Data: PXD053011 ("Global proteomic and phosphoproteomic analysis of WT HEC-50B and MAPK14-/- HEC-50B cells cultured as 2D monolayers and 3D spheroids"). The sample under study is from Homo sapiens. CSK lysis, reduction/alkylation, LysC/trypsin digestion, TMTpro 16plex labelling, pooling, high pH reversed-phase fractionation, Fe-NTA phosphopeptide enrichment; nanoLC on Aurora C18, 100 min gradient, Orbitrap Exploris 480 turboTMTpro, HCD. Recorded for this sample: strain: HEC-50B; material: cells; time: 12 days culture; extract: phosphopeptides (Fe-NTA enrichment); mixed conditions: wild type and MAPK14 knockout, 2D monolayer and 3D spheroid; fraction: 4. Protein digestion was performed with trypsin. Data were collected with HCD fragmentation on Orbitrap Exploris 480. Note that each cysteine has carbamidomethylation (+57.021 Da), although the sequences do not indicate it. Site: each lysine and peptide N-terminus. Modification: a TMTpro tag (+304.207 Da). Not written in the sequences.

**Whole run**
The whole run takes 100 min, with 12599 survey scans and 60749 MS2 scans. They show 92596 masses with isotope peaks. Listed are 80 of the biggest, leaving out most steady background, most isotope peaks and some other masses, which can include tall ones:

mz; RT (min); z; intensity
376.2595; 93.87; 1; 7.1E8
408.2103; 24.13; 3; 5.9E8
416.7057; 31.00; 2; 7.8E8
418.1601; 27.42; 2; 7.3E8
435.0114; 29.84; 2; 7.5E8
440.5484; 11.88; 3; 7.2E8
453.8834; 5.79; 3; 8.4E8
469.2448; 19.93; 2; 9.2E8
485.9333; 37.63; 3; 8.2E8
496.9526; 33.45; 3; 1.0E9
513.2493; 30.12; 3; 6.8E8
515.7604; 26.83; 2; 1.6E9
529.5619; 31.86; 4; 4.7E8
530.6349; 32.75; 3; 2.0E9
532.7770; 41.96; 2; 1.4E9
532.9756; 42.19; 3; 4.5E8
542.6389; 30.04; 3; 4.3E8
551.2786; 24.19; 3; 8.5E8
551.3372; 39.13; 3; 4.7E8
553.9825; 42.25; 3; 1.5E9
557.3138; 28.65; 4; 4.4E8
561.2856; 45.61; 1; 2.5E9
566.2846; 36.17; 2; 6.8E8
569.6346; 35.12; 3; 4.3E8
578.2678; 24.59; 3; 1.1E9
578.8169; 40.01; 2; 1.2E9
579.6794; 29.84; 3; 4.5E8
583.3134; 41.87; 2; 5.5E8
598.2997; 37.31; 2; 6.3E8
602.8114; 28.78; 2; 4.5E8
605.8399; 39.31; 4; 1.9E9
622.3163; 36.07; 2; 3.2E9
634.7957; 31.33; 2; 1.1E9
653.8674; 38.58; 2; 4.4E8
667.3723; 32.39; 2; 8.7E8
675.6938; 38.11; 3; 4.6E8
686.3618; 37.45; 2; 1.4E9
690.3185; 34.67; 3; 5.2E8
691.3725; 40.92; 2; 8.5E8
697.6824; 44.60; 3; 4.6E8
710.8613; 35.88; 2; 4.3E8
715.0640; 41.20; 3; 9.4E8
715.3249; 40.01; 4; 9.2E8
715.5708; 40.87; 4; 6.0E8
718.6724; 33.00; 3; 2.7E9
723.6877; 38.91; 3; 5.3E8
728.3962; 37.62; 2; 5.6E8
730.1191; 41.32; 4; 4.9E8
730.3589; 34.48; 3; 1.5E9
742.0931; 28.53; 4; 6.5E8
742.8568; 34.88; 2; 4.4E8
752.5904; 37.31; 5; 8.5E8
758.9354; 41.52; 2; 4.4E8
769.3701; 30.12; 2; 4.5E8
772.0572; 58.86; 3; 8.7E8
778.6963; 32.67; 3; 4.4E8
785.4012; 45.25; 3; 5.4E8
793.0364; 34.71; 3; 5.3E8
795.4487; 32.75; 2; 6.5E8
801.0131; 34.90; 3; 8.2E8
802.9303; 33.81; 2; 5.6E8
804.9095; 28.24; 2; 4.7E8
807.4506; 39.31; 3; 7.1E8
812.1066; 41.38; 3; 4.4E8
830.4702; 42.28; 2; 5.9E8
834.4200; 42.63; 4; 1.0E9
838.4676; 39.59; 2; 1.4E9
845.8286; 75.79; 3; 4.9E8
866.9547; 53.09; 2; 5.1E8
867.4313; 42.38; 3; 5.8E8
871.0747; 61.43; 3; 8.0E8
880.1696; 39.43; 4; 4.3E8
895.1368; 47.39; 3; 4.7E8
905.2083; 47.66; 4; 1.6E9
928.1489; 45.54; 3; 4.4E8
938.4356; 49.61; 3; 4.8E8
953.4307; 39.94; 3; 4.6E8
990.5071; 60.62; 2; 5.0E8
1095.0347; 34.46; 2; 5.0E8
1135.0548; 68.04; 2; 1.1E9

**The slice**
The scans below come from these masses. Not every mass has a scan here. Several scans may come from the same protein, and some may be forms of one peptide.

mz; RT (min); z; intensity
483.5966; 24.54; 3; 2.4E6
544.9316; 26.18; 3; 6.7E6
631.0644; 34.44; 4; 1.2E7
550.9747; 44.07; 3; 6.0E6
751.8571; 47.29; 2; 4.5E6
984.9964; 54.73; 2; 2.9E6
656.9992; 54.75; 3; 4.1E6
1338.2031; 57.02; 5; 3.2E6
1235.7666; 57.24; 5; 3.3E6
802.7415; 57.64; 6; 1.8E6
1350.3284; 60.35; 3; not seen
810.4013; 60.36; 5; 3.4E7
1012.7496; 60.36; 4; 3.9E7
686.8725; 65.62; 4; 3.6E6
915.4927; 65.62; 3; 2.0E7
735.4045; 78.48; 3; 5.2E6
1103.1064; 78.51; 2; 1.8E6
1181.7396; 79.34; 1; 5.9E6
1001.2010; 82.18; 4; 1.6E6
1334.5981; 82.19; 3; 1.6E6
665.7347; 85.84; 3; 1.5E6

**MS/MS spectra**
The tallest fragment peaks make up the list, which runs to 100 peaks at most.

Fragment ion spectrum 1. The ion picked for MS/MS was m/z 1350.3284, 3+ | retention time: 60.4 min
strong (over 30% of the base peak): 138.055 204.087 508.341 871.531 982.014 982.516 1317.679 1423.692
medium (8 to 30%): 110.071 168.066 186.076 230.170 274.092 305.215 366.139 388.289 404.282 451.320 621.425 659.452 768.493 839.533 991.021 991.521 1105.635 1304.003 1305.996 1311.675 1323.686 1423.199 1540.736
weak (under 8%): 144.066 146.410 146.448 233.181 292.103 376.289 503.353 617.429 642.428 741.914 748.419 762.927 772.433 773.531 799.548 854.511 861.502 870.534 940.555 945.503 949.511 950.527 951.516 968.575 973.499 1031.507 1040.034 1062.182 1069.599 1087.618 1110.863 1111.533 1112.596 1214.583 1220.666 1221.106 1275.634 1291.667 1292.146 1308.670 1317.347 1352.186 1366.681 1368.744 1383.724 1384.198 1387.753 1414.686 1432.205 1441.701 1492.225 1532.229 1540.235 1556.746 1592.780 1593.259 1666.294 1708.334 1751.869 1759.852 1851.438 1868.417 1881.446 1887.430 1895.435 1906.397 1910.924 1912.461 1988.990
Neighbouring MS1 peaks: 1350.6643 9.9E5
Matched peaks: y(1) +K = 451.320, y(2) +G = 508.341, y(3) +L = 621.425, y(4) +F = 768.493, y(5) +A = 839.533, y(6) +E = 968.575, y(7) +H = 1105.635, y(8) +D = 1220.666, y(9) +Y = 1383.724, b(1) +V = 404.282, b(2) +V = 503.353, b(3) +R = 659.452, b(5) +PD = 871.531, b(14)++ = 973.499, y(7)-H2O = 1087.618, y(22)-H2O++ = 1432.205, y(24)-H3PO4++ = 1540.235, b(3)-NH3 = 642.428, b(5)-NH3 = 854.511, b(6)-H3PO4 = 940.555, b(7)-H3PO4 = 1069.599, b(10)-H3PO4 = 1368.744, b(11)-H3PO4++ = 762.927, b(15)-H3PO4++ = 982.014, b(22)-H3PO4++ = 1423.199, a(1) = 376.289, parent-H3PO4+++ = 1317.347, imm H = 110.071, cleaved tag = 305.215, b(15)-H3PO4++ M+1 = 982.516, parent-H3PO4+++ M+1 = 1317.679, b(22)-H3PO4++ M+1 = 1423.692, y(24)-H3PO4++ M+1 = 1540.736
Proposed sequence: VVRPDS[Phospho]ELGERPPEDNQSFQYDHEAFLGK picked at isotope +1
Assignment confidence: medium, 70%
Next best: VVRPDSELGERPPEDNQS[Phospho]FQYDHEAFLGK picked at isotope +1 (very low, 25%)
The fragments leave the site open.
Protein: Reticulocalbin-1 (RCN1, Q15293)

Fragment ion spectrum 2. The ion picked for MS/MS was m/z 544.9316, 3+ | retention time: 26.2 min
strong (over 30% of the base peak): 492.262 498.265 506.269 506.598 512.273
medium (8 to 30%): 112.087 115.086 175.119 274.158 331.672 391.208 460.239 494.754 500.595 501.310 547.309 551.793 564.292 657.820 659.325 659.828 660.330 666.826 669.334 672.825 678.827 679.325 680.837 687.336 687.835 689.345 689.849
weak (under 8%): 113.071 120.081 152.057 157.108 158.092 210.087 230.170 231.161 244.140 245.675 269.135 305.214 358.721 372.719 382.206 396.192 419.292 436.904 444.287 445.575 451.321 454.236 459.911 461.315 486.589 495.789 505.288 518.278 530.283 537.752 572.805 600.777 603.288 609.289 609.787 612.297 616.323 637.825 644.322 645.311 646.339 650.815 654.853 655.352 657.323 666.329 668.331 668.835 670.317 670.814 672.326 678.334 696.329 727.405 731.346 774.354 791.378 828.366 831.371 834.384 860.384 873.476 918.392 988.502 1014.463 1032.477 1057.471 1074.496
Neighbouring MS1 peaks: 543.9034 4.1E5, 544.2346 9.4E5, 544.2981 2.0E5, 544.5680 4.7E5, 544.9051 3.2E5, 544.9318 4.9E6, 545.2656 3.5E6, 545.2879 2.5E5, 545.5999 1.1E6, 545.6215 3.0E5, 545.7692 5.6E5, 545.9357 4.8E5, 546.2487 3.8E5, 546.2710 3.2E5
Matched peaks: y(1) +R = 175.119, b(1) +R = 461.315, b(1)++ = 231.161, b(4)++ +GPE = 372.719, b(5) +E = 873.476, b(6) +D = 988.502, b(6)++ = 494.754, b(7)++ +R = 572.805, b(8)++ +F = 646.339, y(1)-H2O = 157.108, y(1)-NH3 = 158.092, y(2)-H3PO4 = 244.140, y(3)-H3PO4 = 391.208, y(4)-H3PO4 = 547.309, y(4)-H3PO4++ = 274.158, y(5)-H3PO4++ = 331.672, y(6)-H3PO4 = 791.378, y(6)-H3PO4++ = 396.192, y(9)-H3PO4 = 1074.496, y(9)-H3PO4++ = 537.752, b(2)-NH3 = 501.310, b(4)-NH3 = 727.405, b(7)-NH3++ = 564.292, b(8)-NH3++ = 637.825, parent-H3PO4+++ = 512.273, imm R-NH3 = 112.087, imm F = 120.081, cleaved tag = 305.214
Proposed sequence: RGPEEDRFS[Phospho]R
Assignment confidence: high, 99%
Protein: Eukaryotic translation initiation factor 3 subunit A (EIF3A, Q14152)

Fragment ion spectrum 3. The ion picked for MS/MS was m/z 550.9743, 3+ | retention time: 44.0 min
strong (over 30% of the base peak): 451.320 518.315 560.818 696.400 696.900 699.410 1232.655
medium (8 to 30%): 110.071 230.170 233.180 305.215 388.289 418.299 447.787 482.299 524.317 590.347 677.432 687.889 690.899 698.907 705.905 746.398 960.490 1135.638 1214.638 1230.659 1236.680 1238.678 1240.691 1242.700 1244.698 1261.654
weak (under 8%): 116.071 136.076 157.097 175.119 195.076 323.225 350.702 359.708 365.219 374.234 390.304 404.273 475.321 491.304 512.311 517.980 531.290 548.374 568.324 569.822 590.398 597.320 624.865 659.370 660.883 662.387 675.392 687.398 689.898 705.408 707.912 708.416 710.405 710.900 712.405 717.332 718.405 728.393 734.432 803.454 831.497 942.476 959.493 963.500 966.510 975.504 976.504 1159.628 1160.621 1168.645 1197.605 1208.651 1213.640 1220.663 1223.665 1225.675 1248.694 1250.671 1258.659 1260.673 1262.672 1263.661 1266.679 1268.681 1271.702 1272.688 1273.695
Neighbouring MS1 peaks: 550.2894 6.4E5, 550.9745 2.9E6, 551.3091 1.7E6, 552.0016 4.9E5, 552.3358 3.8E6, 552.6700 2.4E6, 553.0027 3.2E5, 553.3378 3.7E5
Matched peaks: y(1) +K = 451.320, y(4)++ +LSR = 404.273, y(5)++ +S = 447.787, y(6)++ +S[Phospho] = 531.290, b(1) +L = 418.299, b(2) +G = 475.321, b(3) +D = 590.347, y(2)-NH3 = 590.398, y(3)-NH3 = 677.432, y(6)-H3PO4++ = 482.299, y(8)-H3PO4 = 1135.638, y(8)-H3PO4++ = 568.324, b(4)-H3PO4 = 659.370, b(5)-H3PO4 = 746.398, a(1) = 390.304, parent-H3PO4+++ = 518.315, cleaved tag = 305.215
Proposed sequence: LGDS[Phospho]SLSRK
Assignment confidence: fairly high, 85%
Next best: LGDSS[Phospho]LSRK (very low, 5%)
The fragments leave the site open.
Protein: Eukaryotic translation initiation factor 3 subunit A (EIF3A, Q14152)

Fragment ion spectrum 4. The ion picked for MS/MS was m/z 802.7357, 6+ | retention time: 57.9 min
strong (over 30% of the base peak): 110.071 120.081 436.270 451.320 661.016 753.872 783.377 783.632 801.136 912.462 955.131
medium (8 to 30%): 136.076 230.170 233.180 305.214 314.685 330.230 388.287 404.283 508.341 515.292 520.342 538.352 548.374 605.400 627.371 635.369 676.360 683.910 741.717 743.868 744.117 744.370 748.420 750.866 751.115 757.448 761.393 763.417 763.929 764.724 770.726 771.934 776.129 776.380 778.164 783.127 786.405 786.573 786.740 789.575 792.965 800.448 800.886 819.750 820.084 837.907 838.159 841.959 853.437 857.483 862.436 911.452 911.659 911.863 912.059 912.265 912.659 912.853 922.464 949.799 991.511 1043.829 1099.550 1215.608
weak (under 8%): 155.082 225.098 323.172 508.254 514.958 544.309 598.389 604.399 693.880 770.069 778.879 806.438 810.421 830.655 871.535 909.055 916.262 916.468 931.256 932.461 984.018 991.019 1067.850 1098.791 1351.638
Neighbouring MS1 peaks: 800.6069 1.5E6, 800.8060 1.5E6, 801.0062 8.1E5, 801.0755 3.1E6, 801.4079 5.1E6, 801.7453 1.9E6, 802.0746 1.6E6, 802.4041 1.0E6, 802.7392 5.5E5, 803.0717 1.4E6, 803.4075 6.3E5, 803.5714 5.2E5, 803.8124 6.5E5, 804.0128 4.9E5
Matched peaks: y(1) +K = 451.320, y(6)++ = 676.360, y(8)++ +FL = 806.438, y(9)++ +A = 841.959, b(1) +V = 404.283, b(3)++ +VR = 330.230, b(5) +PD = 871.535, b(5)++ = 436.270, b(7)++ +SE = 544.309, b(10)++ +LGE = 693.880, b(11)++ +R = 771.934, b(11)+++ = 514.958, b(15)++ = 991.019, b(15)+++ = 661.016, b(17)+++ +NQ = 741.717, b(18)+++ +S = 770.726, b(19)+++ +F = 819.750, b(20)+++ +Q = 862.436, b(22)+++ +YD = 955.131, b(24)+++ +HE = 1043.829, y(2)-H3PO4 = 520.342, y(3)-H3PO4 = 635.369, y(6)-H3PO4++ = 627.371, y(7)-H3PO4++ = 683.910, y(8)-H3PO4++ = 757.448, y(9)-H3PO4++ = 792.965, y(10)-H3PO4++ = 857.483, b(11)-NH3++ = 763.417, parent-H3PO4^6 = 786.405, imm H = 110.071, imm F = 120.081, imm Y = 136.076, cleaved tag = 305.214, b(11)+++ M+1 = 515.292, parent-H3PO4^6 M+1 = 786.573, parent-H3PO4^6 M+2 = 786.740, b(19)+++ M+1 = 820.084
Proposed sequence: VVRPDSELGERPPEDNQSFQYDHEAFLGKEDS[Phospho]K
Assignment confidence: fairly high, 95%
Protein: Reticulocalbin-1 (RCN1, Q15293)

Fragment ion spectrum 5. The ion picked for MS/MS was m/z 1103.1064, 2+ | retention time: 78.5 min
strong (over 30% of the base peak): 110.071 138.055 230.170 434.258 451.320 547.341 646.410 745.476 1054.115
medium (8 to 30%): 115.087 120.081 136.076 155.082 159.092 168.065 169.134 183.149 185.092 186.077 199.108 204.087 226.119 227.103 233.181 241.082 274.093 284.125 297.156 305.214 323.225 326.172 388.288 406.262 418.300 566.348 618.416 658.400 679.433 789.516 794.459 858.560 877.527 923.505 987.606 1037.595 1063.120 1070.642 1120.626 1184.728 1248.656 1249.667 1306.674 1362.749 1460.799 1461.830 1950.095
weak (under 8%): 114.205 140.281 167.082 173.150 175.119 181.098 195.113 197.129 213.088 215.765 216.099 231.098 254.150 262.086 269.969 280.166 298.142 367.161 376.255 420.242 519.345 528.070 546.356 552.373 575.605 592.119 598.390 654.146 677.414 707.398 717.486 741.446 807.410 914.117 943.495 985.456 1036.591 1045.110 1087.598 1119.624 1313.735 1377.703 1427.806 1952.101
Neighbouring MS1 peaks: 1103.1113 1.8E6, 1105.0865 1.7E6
Matched peaks: y(1) +K = 451.320, y(2) +D = 566.348, y(3) +I = 679.433, y(4) +D = 794.459, y(5) +E = 923.505, y(6) +L = 1036.591, b(1) +E = 434.258, b(2) +I = 547.341, b(3) +V = 646.410, b(4) +V = 745.476, b(5) +L = 858.560, b(6) +E = 987.606, y(7)-H3PO4 = 1119.624, y(8)-H3PO4 = 1248.656, b(7)-H3PO4 = 1070.642, b(10)-H3PO4 = 1427.806, a(1) = 406.262, a(2) = 519.345, a(3) = 618.416, a(4) = 717.486, cleaved tag = 305.214, y(6) M+1 = 1037.595, y(7)-H3PO4 M+1 = 1120.626, y(8)-H3PO4 M+1 = 1249.667
Proposed sequence: EIVVLET[Phospho]LEDIDK picked at isotope +1
Assignment confidence: high, 99%
Protein: Reticulocalbin-1 (RCN1, Q15293)

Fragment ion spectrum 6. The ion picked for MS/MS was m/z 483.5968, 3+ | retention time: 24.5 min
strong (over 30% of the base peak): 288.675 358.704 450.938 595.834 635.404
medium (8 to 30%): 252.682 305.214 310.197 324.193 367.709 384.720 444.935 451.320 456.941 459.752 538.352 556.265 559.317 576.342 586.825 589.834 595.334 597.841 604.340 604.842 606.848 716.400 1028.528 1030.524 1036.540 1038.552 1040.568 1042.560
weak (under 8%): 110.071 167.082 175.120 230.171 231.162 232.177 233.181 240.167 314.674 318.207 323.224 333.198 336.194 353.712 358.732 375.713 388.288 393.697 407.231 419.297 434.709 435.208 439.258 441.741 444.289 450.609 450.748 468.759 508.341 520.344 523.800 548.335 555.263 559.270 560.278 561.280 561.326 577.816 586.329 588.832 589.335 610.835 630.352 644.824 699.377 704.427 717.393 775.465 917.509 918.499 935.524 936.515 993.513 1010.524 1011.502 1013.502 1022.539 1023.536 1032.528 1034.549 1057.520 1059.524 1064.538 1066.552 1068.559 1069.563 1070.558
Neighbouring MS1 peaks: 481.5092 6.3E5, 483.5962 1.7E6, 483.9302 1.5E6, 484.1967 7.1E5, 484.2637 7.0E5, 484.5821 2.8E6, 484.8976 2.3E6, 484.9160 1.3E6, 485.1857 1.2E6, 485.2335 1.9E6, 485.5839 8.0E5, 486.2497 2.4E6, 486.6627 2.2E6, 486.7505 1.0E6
Matched peaks: y(1) +K = 451.320, y(2) +S = 538.352, y(3) +P = 635.404, y(3)++ = 318.207, b(1)++ +R = 231.162, b(2) +D = 576.342, b(2)++ = 288.675, b(3)++ +A = 324.193, y(2)-H2O = 520.344, y(4)-H3PO4 = 704.427, y(5)-H3PO4 = 775.465, b(2)-NH3 = 559.317, b(3)-NH3 = 630.352, b(4)-H3PO4 = 716.400, b(4)-H3PO4++ = 358.704, b(5)-H3PO4++ = 407.231, b(6)-H3PO4++ = 450.748, parent-H3PO4+++ = 450.938, cleaved tag = 305.214
Proposed sequence: RDAS[Phospho]PSK
Assignment confidence: high, 99%
Protein: Probable ATP-dependent RNA helicase DDX23 (DDX23, Q9BUQ8)

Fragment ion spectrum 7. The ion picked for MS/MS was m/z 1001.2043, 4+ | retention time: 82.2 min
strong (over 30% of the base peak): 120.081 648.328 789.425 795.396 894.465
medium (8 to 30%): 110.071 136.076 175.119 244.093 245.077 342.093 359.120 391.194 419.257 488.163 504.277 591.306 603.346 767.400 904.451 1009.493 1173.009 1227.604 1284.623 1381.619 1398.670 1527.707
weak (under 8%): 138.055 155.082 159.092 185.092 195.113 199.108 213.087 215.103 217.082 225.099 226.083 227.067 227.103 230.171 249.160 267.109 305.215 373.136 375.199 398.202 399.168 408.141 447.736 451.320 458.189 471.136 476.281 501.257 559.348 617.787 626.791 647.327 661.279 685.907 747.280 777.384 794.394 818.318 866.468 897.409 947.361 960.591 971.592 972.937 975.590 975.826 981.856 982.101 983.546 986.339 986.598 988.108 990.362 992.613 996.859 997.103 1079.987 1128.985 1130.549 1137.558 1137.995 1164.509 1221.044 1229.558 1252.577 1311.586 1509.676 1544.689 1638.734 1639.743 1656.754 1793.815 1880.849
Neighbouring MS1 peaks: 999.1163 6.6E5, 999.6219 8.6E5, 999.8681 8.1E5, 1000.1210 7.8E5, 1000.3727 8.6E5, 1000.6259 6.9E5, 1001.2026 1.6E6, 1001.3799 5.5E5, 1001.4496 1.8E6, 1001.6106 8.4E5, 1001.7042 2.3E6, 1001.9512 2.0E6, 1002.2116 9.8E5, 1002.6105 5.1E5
Matched peaks: y(1) +R = 175.119, y(3) +SE = 391.194, y(4) +L = 504.277, y(5) +V = 603.346, y(6) +W = 789.425, y(7) +D = 904.451, y(8)++ +P = 501.257, y(9) +E = 1130.549, y(10) +P = 1227.604, y(11) +G = 1284.623, y(12) +N = 1398.670, y(13) +E = 1527.707, y(14) +E = 1656.754, y(15) +H = 1793.815, y(15)++ = 897.409, y(16) +S = 1880.849, y(18)++ +MF = 1079.987, y(20)++ +AD = 1173.009, y(21)++ +I = 1229.558, b(1) +N = 419.257, b(2) +G = 476.281, b(3) +D = 591.306, b(4) +G = 648.328, b(5) +F = 795.396, b(6) +V = 894.465, b(7) +D = 1009.493, b(8) +Q = 1137.558, b(9) +D = 1252.577, b(10) +E = 1381.619, b(11) +Y = 1544.689, y(14)-H2O = 1638.734, y(19)-NH3++ = 1128.985, y(21)-NH3++ = 1221.044, b(5)-H2O = 777.384, b(18)-H2O++ = 1164.509, a(5) = 767.400, a(6) = 866.468, GP internal = 155.082, PD-CO internal = 185.092, PE-CO internal = 199.108, PD internal = 213.087, VD internal = 215.103, SE internal = 217.082, SH internal = 225.099, DE-H2O internal = 227.067, PE internal = 227.103, DQ internal = 244.093, DE internal = 245.077, HE internal = 267.109, DQD internal = 359.120, QDE internal = 373.136, PDW internal = 399.168, DEY internal = 408.141, VDQD internal = 458.189, DQDE internal = 488.163, imm H = 110.071, imm F = 120.081, imm Y = 136.076, imm W = 159.092, cleaved tag = 305.215, y(14)-H2O M+1 = 1639.743
Proposed sequence: NGDGFVDQDEYIADMFSHEENGPEPDWVLSER
Assignment confidence: fairly high, 90%
Protein: Reticulocalbin-1 (RCN1, Q15293)

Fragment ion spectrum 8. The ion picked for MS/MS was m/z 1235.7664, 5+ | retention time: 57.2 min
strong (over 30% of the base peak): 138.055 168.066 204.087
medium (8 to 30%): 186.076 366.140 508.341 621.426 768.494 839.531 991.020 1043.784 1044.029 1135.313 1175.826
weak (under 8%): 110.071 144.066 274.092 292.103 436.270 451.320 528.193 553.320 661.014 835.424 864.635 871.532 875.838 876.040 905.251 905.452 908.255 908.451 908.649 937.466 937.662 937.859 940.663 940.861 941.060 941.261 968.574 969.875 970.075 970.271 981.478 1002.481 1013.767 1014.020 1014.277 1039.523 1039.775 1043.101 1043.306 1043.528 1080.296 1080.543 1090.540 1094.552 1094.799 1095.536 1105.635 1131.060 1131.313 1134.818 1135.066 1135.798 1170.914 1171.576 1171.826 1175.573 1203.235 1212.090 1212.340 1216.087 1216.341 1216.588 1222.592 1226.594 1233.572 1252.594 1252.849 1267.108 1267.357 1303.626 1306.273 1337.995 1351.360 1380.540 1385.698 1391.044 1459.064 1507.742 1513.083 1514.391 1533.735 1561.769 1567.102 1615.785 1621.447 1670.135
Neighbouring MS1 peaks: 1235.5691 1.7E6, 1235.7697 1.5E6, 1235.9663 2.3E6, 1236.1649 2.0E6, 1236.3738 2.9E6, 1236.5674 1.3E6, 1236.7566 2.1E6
Matched peaks: y(1) +K = 451.320, y(2) +G = 508.341, y(3) +L = 621.426, y(4) +F = 768.494, y(5) +A = 839.531, y(6) +E = 968.574, y(7) +H = 1105.635, y(7)++ = 553.320, y(13)++ = 937.466, b(5) = 871.532, b(5)++ = 436.270, b(15)++ = 991.020, b(15)+++ = 661.014, b(16)-NH3++ = 1039.523, ox HexNAc fragment = 138.055, ox HexNAc fragment = 144.066, ox HexNAc-2H2O = 168.066, ox HexNAc-H2O = 186.076, ox HexNAc = 204.087, ox NeuAc-H2O = 274.092, ox NeuAc = 292.103, ox HexHexNAc = 366.140, ox Hex2HexNAc = 528.193, Y1++++ = 1043.528, Y3++++ = 1134.818, Y1+++ = 1391.044, imm H = 110.071, Y1++++ M+1 = 1043.784, Y1++++ M+2 = 1044.029, Y3++++ M+1 = 1135.066, Y3++++ M+2 = 1135.313
Proposed sequence: VVRPDSELGERPPEDNQSFQYDHEAFLGK carrying about 2206 Da of N-glycan of unsettled composition, taking the precursor as the M+1 isotope peak
Assignment confidence: fairly high, 90%
Protein: Reticulocalbin-1 (RCN1, Q15293)

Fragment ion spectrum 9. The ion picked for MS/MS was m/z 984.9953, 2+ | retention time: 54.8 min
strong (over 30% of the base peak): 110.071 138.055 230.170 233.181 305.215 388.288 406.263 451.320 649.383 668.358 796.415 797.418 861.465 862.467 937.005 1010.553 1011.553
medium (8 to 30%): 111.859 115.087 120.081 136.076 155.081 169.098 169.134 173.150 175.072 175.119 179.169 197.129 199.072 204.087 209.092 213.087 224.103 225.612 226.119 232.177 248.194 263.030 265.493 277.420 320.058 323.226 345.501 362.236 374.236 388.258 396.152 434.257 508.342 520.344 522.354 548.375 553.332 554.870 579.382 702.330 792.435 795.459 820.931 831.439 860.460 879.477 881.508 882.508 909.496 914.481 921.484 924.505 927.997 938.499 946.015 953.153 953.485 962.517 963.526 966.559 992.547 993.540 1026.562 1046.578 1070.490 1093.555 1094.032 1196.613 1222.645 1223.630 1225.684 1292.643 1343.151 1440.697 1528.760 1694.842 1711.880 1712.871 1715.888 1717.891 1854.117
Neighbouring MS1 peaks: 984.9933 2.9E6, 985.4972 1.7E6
Matched peaks: y(1) +K = 451.320, b(1) +T = 406.263, b(2) +F = 553.332, b(3) +D = 668.358, b(4) +Q = 796.415, b(5) +L = 909.496, b(6) +T = 1010.553, b(8) +PD = 1222.645, y(2)-H3PO4 = 520.344, y(3)-H3PO4 = 649.383, y(5)-H3PO4 = 861.465, y(6)-H3PO4 = 962.517, b(6)-H2O = 992.547, a(5) = 881.508, imm F = 120.081, cleaved tag = 305.215, b(6) M+1 = 1011.553
Proposed sequence: TFDQLTPDES[Phospho]K
Assignment confidence: high, 99%
Protein: Reticulocalbin-1 (RCN1, Q15293)

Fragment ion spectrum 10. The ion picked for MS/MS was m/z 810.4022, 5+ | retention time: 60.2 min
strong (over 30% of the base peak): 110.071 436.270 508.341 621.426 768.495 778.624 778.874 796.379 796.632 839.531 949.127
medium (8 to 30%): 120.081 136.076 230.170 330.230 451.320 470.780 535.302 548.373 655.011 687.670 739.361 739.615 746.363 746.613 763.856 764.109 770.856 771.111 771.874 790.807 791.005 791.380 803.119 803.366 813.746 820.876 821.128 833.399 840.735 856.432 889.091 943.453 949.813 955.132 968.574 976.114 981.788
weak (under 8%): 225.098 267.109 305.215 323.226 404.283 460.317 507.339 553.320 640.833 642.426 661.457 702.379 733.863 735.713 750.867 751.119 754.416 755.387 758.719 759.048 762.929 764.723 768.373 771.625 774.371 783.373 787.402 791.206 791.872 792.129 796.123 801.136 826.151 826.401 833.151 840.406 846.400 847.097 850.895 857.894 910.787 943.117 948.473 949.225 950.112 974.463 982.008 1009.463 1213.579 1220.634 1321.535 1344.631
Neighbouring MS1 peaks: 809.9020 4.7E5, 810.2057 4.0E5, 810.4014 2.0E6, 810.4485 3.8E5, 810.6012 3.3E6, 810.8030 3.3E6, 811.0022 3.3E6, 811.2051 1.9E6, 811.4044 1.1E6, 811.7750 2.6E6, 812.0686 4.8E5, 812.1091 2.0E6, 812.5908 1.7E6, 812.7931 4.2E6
Relative to scan 4, this peptide measures about 763.40 Da lighter. The peaks in common include that scan's b(1), b(3)++, b(5)++ and y(1).
Matched peaks: y(1) +K = 451.320, y(2) +G = 508.341, y(3) +L = 621.426, y(4) +F = 768.495, y(5) +A = 839.531, y(6) +E = 968.574, y(7)++ +H = 553.320, y(18)++ = 1213.579, b(1) +V = 404.283, b(3)++ +VR = 330.230, b(5)++ +PD = 436.270, b(8)++ +S[Phospho]EL = 640.833, b(10)++ +GE = 733.863, b(15)+++ = 687.670, b(17)+++ +NQ = 768.373, b(19)+++ +SF = 846.400, b(20)+++ +Q = 889.091, b(21)+++ +Y = 943.453, b(22)+++ +D = 981.788, b(3)-NH3 = 642.426, b(6)-H3PO4++ = 470.780, b(7)-H3PO4++ = 535.302, b(11)-H3PO4++ = 762.929, b(15)-H3PO4++ = 982.008, parent-H3PO4^5 = 790.807, HE internal = 267.109, imm H = 110.071, imm F = 120.081, imm Y = 136.076, cleaved tag = 305.215, parent-H3PO4^5 M+1 = 791.005, parent-H3PO4^5 M+2 = 791.206
Proposed sequence: VVRPDS[Phospho]ELGERPPEDNQSFQYDHEAFLGK
Assignment confidence: high, 99%
Protein: Reticulocalbin-1 (RCN1, Q15293)

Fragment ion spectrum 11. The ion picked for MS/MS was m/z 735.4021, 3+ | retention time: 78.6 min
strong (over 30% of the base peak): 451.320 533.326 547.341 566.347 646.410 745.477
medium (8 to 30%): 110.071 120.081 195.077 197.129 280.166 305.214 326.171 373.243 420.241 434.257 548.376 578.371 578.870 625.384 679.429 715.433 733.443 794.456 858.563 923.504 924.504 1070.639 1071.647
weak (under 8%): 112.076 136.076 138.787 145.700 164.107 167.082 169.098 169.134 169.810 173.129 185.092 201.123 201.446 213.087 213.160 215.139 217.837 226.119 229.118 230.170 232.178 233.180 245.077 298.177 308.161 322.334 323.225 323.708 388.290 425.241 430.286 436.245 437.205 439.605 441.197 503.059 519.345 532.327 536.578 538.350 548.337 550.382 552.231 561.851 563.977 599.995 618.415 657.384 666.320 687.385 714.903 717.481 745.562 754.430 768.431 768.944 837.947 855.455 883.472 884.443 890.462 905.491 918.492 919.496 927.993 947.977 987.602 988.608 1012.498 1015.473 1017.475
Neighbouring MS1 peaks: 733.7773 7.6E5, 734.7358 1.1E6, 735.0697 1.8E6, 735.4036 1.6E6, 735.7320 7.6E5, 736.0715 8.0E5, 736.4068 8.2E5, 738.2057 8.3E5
Matched peaks: y(1) +K = 451.320, y(2) +D = 566.347, y(3) +I = 679.429, y(4) +D = 794.456, y(5) +E = 923.504, b(1) +E = 434.257, b(2) +I = 547.341, b(3) +V = 646.410, b(4) +V = 745.477, b(5) +L = 858.563, b(6) +E = 987.602, y(2)-H2O = 548.337, y(5)-H2O = 905.491, b(7)-H3PO4 = 1070.639, a(2) = 519.345, a(3) = 618.415, a(4) = 717.481, DI-CO internal = 201.123, IV internal = 213.160, DI internal = 229.118, ED internal = 245.077, cleaved tag = 305.214, y(5) M+1 = 924.504, b(7)-H3PO4 M+1 = 1071.647
Proposed sequence: EIVVLET[Phospho]LEDIDK
Assignment confidence: high, 99%
Protein: Reticulocalbin-1 (RCN1, Q15293)

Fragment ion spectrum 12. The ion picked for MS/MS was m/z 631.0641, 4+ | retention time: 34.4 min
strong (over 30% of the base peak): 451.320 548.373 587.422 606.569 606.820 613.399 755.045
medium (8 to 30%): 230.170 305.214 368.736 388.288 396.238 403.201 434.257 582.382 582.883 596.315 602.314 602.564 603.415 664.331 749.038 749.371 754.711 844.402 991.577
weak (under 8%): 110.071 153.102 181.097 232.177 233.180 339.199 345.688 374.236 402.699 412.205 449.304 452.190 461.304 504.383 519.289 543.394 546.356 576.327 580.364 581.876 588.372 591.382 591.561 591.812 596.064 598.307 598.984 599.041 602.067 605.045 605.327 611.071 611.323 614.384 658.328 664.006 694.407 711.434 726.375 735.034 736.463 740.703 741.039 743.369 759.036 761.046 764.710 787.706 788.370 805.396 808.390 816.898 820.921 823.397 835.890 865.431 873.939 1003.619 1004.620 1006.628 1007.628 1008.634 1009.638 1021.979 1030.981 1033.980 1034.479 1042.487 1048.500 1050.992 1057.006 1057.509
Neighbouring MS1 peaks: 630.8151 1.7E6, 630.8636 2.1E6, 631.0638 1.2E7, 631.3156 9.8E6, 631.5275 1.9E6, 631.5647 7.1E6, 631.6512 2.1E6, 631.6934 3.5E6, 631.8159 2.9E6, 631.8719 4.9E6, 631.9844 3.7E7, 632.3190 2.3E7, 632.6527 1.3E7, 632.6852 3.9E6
Matched peaks: y(1) +K = 451.320, y(2) +E = 580.364, y(3) +R = 736.463, y(3)++ = 368.736, y(5)++ +WD = 519.289, y(8)++ +ERE = 726.375, b(1) +E = 434.257, b(3)++ +SR = 339.199, y(11)-H3PO4++ = 873.939, b(11)-H3PO4++ = 844.402, parent-H3PO4++++ = 606.569, cleaved tag = 305.214, parent-H3PO4++++ M+1 = 606.820
Proposed sequence: ESRPS[Phospho]EEREWDREK
Assignment confidence: fairly high, 85%
Next best: ES[Phospho]RPSEEREWDREK (very low, 5%)
The fragments leave the site open.
Protein: Eukaryotic translation initiation factor 3 subunit A (EIF3A, Q14152)

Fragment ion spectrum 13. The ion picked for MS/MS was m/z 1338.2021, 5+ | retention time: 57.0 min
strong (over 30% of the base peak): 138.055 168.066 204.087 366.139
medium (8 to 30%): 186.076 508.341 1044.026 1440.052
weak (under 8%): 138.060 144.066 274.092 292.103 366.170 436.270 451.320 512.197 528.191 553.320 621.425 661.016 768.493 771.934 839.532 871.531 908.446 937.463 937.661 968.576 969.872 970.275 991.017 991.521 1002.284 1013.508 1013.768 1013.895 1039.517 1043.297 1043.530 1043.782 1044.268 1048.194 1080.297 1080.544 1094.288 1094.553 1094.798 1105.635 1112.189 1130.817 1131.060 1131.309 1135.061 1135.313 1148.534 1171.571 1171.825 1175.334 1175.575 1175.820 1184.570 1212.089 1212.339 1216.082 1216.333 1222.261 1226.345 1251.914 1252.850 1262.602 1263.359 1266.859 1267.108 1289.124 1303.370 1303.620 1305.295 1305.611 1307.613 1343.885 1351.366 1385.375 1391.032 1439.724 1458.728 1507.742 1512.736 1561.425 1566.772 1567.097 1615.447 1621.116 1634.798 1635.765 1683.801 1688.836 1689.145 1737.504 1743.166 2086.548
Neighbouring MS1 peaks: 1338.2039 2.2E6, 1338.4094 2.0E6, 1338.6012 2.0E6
Matched peaks: y(1) +K = 451.320, y(2) +G = 508.341, y(3) +L = 621.425, y(4) +F = 768.493, y(5) +A = 839.532, y(6) +E = 968.576, y(7) +H = 1105.635, y(7)++ = 553.320, b(5) = 871.531, b(5)++ = 436.270, b(11)++ = 771.934, b(15)++ = 991.017, b(15)+++ = 661.016, b(16)-NH3++ = 1039.517, ox HexNAc fragment = 138.055, ox HexNAc fragment = 144.066, ox HexNAc-2H2O = 168.066, ox HexNAc-H2O = 186.076, ox HexNAc = 204.087, ox HexHexNAc = 366.139, ox Hex2HexNAc = 528.191, Y1++++ = 1043.530, Y2++++ = 1094.288, Y4++++ = 1175.334, Y1+++ = 1391.032, Y2+++ = 1458.728, Y3+++ = 1512.736, Y4+++ = 1566.772, b(15)++ M+1 = 991.521, Y1++++ M+1 = 1043.782, Y1++++ M+2 = 1044.026, Y1++++ M+3 = 1044.268, Y4++++ M+1 = 1175.575, Y4++++ M+2 = 1175.820, Y4+++ M+1 = 1567.097
Proposed sequence: VVRPDSELGERPPEDNQSFQYDHEAFLGK, glycosylated (about 2718 Da of glycan, composition uncertain), taking the precursor as the M+1 isotope peak
Assignment confidence: fairly high, 90%
Protein: Reticulocalbin-1 (RCN1, Q15293)

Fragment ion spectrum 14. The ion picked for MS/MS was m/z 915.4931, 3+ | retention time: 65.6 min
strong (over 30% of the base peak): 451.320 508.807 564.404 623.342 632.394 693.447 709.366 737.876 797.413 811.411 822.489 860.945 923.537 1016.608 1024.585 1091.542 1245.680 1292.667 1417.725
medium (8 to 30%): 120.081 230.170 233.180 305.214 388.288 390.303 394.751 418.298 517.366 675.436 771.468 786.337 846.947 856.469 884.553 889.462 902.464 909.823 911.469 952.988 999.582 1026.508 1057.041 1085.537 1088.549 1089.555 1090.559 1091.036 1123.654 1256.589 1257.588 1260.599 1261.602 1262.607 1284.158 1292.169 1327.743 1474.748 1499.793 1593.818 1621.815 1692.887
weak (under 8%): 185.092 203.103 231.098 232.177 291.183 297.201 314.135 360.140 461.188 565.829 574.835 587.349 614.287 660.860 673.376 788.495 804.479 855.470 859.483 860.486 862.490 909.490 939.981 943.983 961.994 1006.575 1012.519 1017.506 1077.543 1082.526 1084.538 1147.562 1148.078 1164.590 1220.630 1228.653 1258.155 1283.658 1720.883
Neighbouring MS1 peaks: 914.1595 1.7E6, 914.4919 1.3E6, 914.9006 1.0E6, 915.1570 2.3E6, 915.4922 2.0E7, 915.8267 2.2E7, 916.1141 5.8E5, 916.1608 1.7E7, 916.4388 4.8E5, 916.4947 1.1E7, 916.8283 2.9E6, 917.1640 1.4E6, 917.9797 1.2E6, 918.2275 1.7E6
Matched peaks: y(1) +K = 451.320, y(2) +L = 564.404, y(3) +E = 693.447, y(4) +E = 822.489, y(5) +T = 923.537, y(6) +T = 1024.585, y(7) +V = 1123.654, y(9) +GF = 1327.743, y(11) +GD = 1499.793, y(16)++ = 1057.041, b(1) +I = 418.298, b(2) +V = 517.366, b(3) +D = 632.394, b(4) +R = 788.495, b(4)++ = 394.751, b(6) +ID = 1016.608, b(6)++ = 508.807, b(7)++ +N = 565.829, b(8) +D = 1245.680, b(8)++ = 623.342, b(10) +GD = 1417.725, b(10)++ = 709.366, b(11) +G = 1474.748, b(11)++ = 737.876, b(12) +F = 1621.815, b(12)++ = 811.411, b(13) +V = 1720.883, b(13)++ = 860.945, b(14)++ +T = 911.469, b(15)++ +T = 961.994, b(16)++ +E = 1026.508, b(17)++ +E = 1091.036, y(3)-H2O = 675.436, y(4)-H2O = 804.479, y(6)-H2O = 1006.575, b(4)-NH3 = 771.468, b(5)-NH3 = 884.553, b(6)-NH3 = 999.582, b(8)-NH3 = 1228.653, b(14)-H2O++ = 902.464, b(15)-H2O++ = 952.988, b(16)-H2O++ = 1017.506, b(17)-NH3++ = 1082.526, a(1) = 390.303, a(12) = 1593.818, a(13) = 1692.887, parent-H2O+++ = 909.490, parent-NH3+++ = 909.823, TT-H2O internal = 185.092, TT internal = 203.103, TE internal = 231.098, TEE internal = 360.140, TTEE internal = 461.188, imm F = 120.081, cleaved tag = 305.214, b(17)++ M+1 = 1091.542
Proposed sequence: IVDRIDNDGDGFVTTEELK
Assignment confidence: high, 99%
Protein: Reticulocalbin-1 (RCN1, Q15293)

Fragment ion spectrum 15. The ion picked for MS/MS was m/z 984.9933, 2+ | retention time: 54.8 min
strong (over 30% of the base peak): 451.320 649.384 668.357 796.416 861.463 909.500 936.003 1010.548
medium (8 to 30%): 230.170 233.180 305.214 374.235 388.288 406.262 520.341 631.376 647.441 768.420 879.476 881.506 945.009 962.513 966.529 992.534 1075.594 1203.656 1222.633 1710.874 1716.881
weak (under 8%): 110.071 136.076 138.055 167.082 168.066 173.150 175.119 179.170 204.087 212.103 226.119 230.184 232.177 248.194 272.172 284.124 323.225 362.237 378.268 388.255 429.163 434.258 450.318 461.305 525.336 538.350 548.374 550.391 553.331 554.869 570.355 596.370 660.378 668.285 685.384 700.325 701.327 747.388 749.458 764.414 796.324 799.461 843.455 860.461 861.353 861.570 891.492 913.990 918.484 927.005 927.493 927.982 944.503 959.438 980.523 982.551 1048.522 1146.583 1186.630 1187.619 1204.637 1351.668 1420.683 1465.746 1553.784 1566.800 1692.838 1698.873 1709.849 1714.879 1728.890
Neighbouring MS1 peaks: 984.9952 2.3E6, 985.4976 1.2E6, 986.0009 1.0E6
The same precursor as scan 9 and at about the same time. Shared peaks include scan 9's b(1), b(2), b(3), b(4), b(5), b(6), b(8) and y(1).
Matched peaks: y(1) +K = 451.320, y(5) = 959.438, b(1) +T = 406.262, b(2) +F = 553.331, b(3) +D = 668.357, b(4) +Q = 796.416, b(5) +L = 909.500, b(6) +T = 1010.548, b(8) +PD = 1222.633, b(9) +E = 1351.668, y(2)-H3PO4 = 520.341, y(3)-H3PO4 = 649.384, y(4)-H3PO4 = 764.414, y(5)-H3PO4 = 861.463, y(6)-H3PO4 = 962.513, y(7)-H3PO4 = 1075.594, y(8)-H3PO4 = 1203.656, y(9)-NH3++ = 700.325, y(10)-H3PO4 = 1465.746, b(5)-H2O = 891.492, b(6)-H2O = 992.534, b(10)-H3PO4 = 1420.683, a(1) = 378.268, a(2) = 525.336, a(4) = 768.420, a(5) = 881.506, a(6) = 982.551, parent-H3PO4++ = 936.003, cleaved tag = 305.214
Proposed sequence: TFDQLTPDES[Phospho]K
Assignment confidence: high, 99%
Protein: Reticulocalbin-1 (RCN1, Q15293)

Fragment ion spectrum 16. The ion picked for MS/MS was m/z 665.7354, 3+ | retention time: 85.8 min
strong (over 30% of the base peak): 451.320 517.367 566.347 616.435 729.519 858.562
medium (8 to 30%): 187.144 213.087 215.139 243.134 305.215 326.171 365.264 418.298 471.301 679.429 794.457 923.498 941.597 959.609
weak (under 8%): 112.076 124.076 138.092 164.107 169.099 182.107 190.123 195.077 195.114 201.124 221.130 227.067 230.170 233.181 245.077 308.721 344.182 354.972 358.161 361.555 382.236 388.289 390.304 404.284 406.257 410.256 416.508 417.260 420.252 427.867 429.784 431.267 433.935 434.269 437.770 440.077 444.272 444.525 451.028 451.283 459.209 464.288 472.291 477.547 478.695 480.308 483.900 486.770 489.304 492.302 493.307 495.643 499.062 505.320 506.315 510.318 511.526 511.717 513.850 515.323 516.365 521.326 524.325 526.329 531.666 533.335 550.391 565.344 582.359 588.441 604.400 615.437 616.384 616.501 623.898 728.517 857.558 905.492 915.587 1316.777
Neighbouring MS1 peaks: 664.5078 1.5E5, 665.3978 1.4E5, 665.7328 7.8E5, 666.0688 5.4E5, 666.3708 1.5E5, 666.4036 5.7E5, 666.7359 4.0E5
Relative to scan 11, this peptide measures about 209.00 Da lighter. The peaks in common include that scan's y(1), y(2), y(3), y(4) and y(5).
Matched peaks: y(1) +K = 451.320, y(2) +D = 566.347, y(3) +I = 679.429, y(4) +D = 794.457, y(5) +E = 923.498, b(1) +I = 418.298, b(2) +V = 517.367, b(3) +V = 616.435, b(4) +L = 729.519, b(5) +E = 858.562, b(6) +T = 959.609, y(5)-H2O = 905.492, b(6)-H2O = 941.597, a(1) = 390.304, a(3) = 588.441, TL-CO internal = 187.144, TL internal = 215.139, ED-H2O internal = 227.067, LE internal = 243.134, ED internal = 245.077, LET-H2O internal = 326.171, LET internal = 344.182, LED internal = 358.161, TLED internal = 459.209, cleaved tag = 305.215
Proposed sequence: IVVLETLEDIDK
Assignment confidence: high, 99%
Protein: Reticulocalbin-1 (RCN1, Q15293)

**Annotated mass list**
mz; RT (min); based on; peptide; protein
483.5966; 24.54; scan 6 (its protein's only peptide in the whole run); RDAS[Phospho]PSK; DDX23 (rests on one peptide)
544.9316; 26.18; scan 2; RGPEEDRFS[Phospho]R; EIF3A
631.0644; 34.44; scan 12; ESRPS[Phospho]EEREWDREK (site uncertain); EIF3A
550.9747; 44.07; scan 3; LGDS[Phospho]SLSRK (site uncertain); EIF3A
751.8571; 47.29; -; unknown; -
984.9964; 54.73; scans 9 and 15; TFDQLTPDES[Phospho]K; RCN1
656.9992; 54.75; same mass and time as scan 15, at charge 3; TFDQLTPDES[Phospho]K; RCN1
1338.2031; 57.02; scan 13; VVRPDSELGERPPEDNQSFQYDHEAFLGK, glycosylated (about 2718 Da of glycan, composition uncertain), taking the precursor as the M+1 isotope peak; RCN1
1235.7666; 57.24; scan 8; VVRPDSELGERPPEDNQSFQYDHEAFLGK with an N-glycan of about 2206 Da, composition not settled, taking the precursor as the M+1 isotope peak; RCN1
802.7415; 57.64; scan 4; VVRPDSELGERPPEDNQSFQYDHEAFLGKEDS[Phospho]K; RCN1
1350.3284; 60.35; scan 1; VVRPDS[Phospho]ELGERPPEDNQSFQYDHEAFLGK picked at isotope +1 (site uncertain); RCN1
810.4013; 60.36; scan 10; VVRPDS[Phospho]ELGERPPEDNQSFQYDHEAFLGK; RCN1
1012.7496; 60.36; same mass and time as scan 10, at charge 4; VVRPDS[Phospho]ELGERPPEDNQSFQYDHEAFLGK; RCN1
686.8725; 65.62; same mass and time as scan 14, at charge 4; IVDRIDNDGDGFVTTEELK; RCN1
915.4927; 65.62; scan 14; IVDRIDNDGDGFVTTEELK; RCN1
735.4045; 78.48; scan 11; EIVVLET[Phospho]LEDIDK; RCN1
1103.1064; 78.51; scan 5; EIVVLET[Phospho]LEDIDK picked at isotope +1; RCN1
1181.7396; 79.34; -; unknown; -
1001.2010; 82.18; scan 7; NGDGFVDQDEYIADMFSHEENGPEPDWVLSER; RCN1
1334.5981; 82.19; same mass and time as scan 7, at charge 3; NGDGFVDQDEYIADMFSHEENGPEPDWVLSER; RCN1
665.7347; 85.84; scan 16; IVVLETLEDIDK; RCN1

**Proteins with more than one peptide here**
- Scans 1, 4, 5, 7, 8, 9, 10, 11, 13, 14, 15 and 16: 7 peptides of Reticulocalbin-1 (RCN1, Q15293). These scans cover residues 38-81, 87-105 and 205-249 of its 331 residues.
- Scans 2, 3 and 12: 3 peptides of Eukaryotic translation initiation factor 3 subunit A (EIF3A, Q14152). These scans cover residues 878-886, 970-979 and 1194-1207 of its 1382 residues.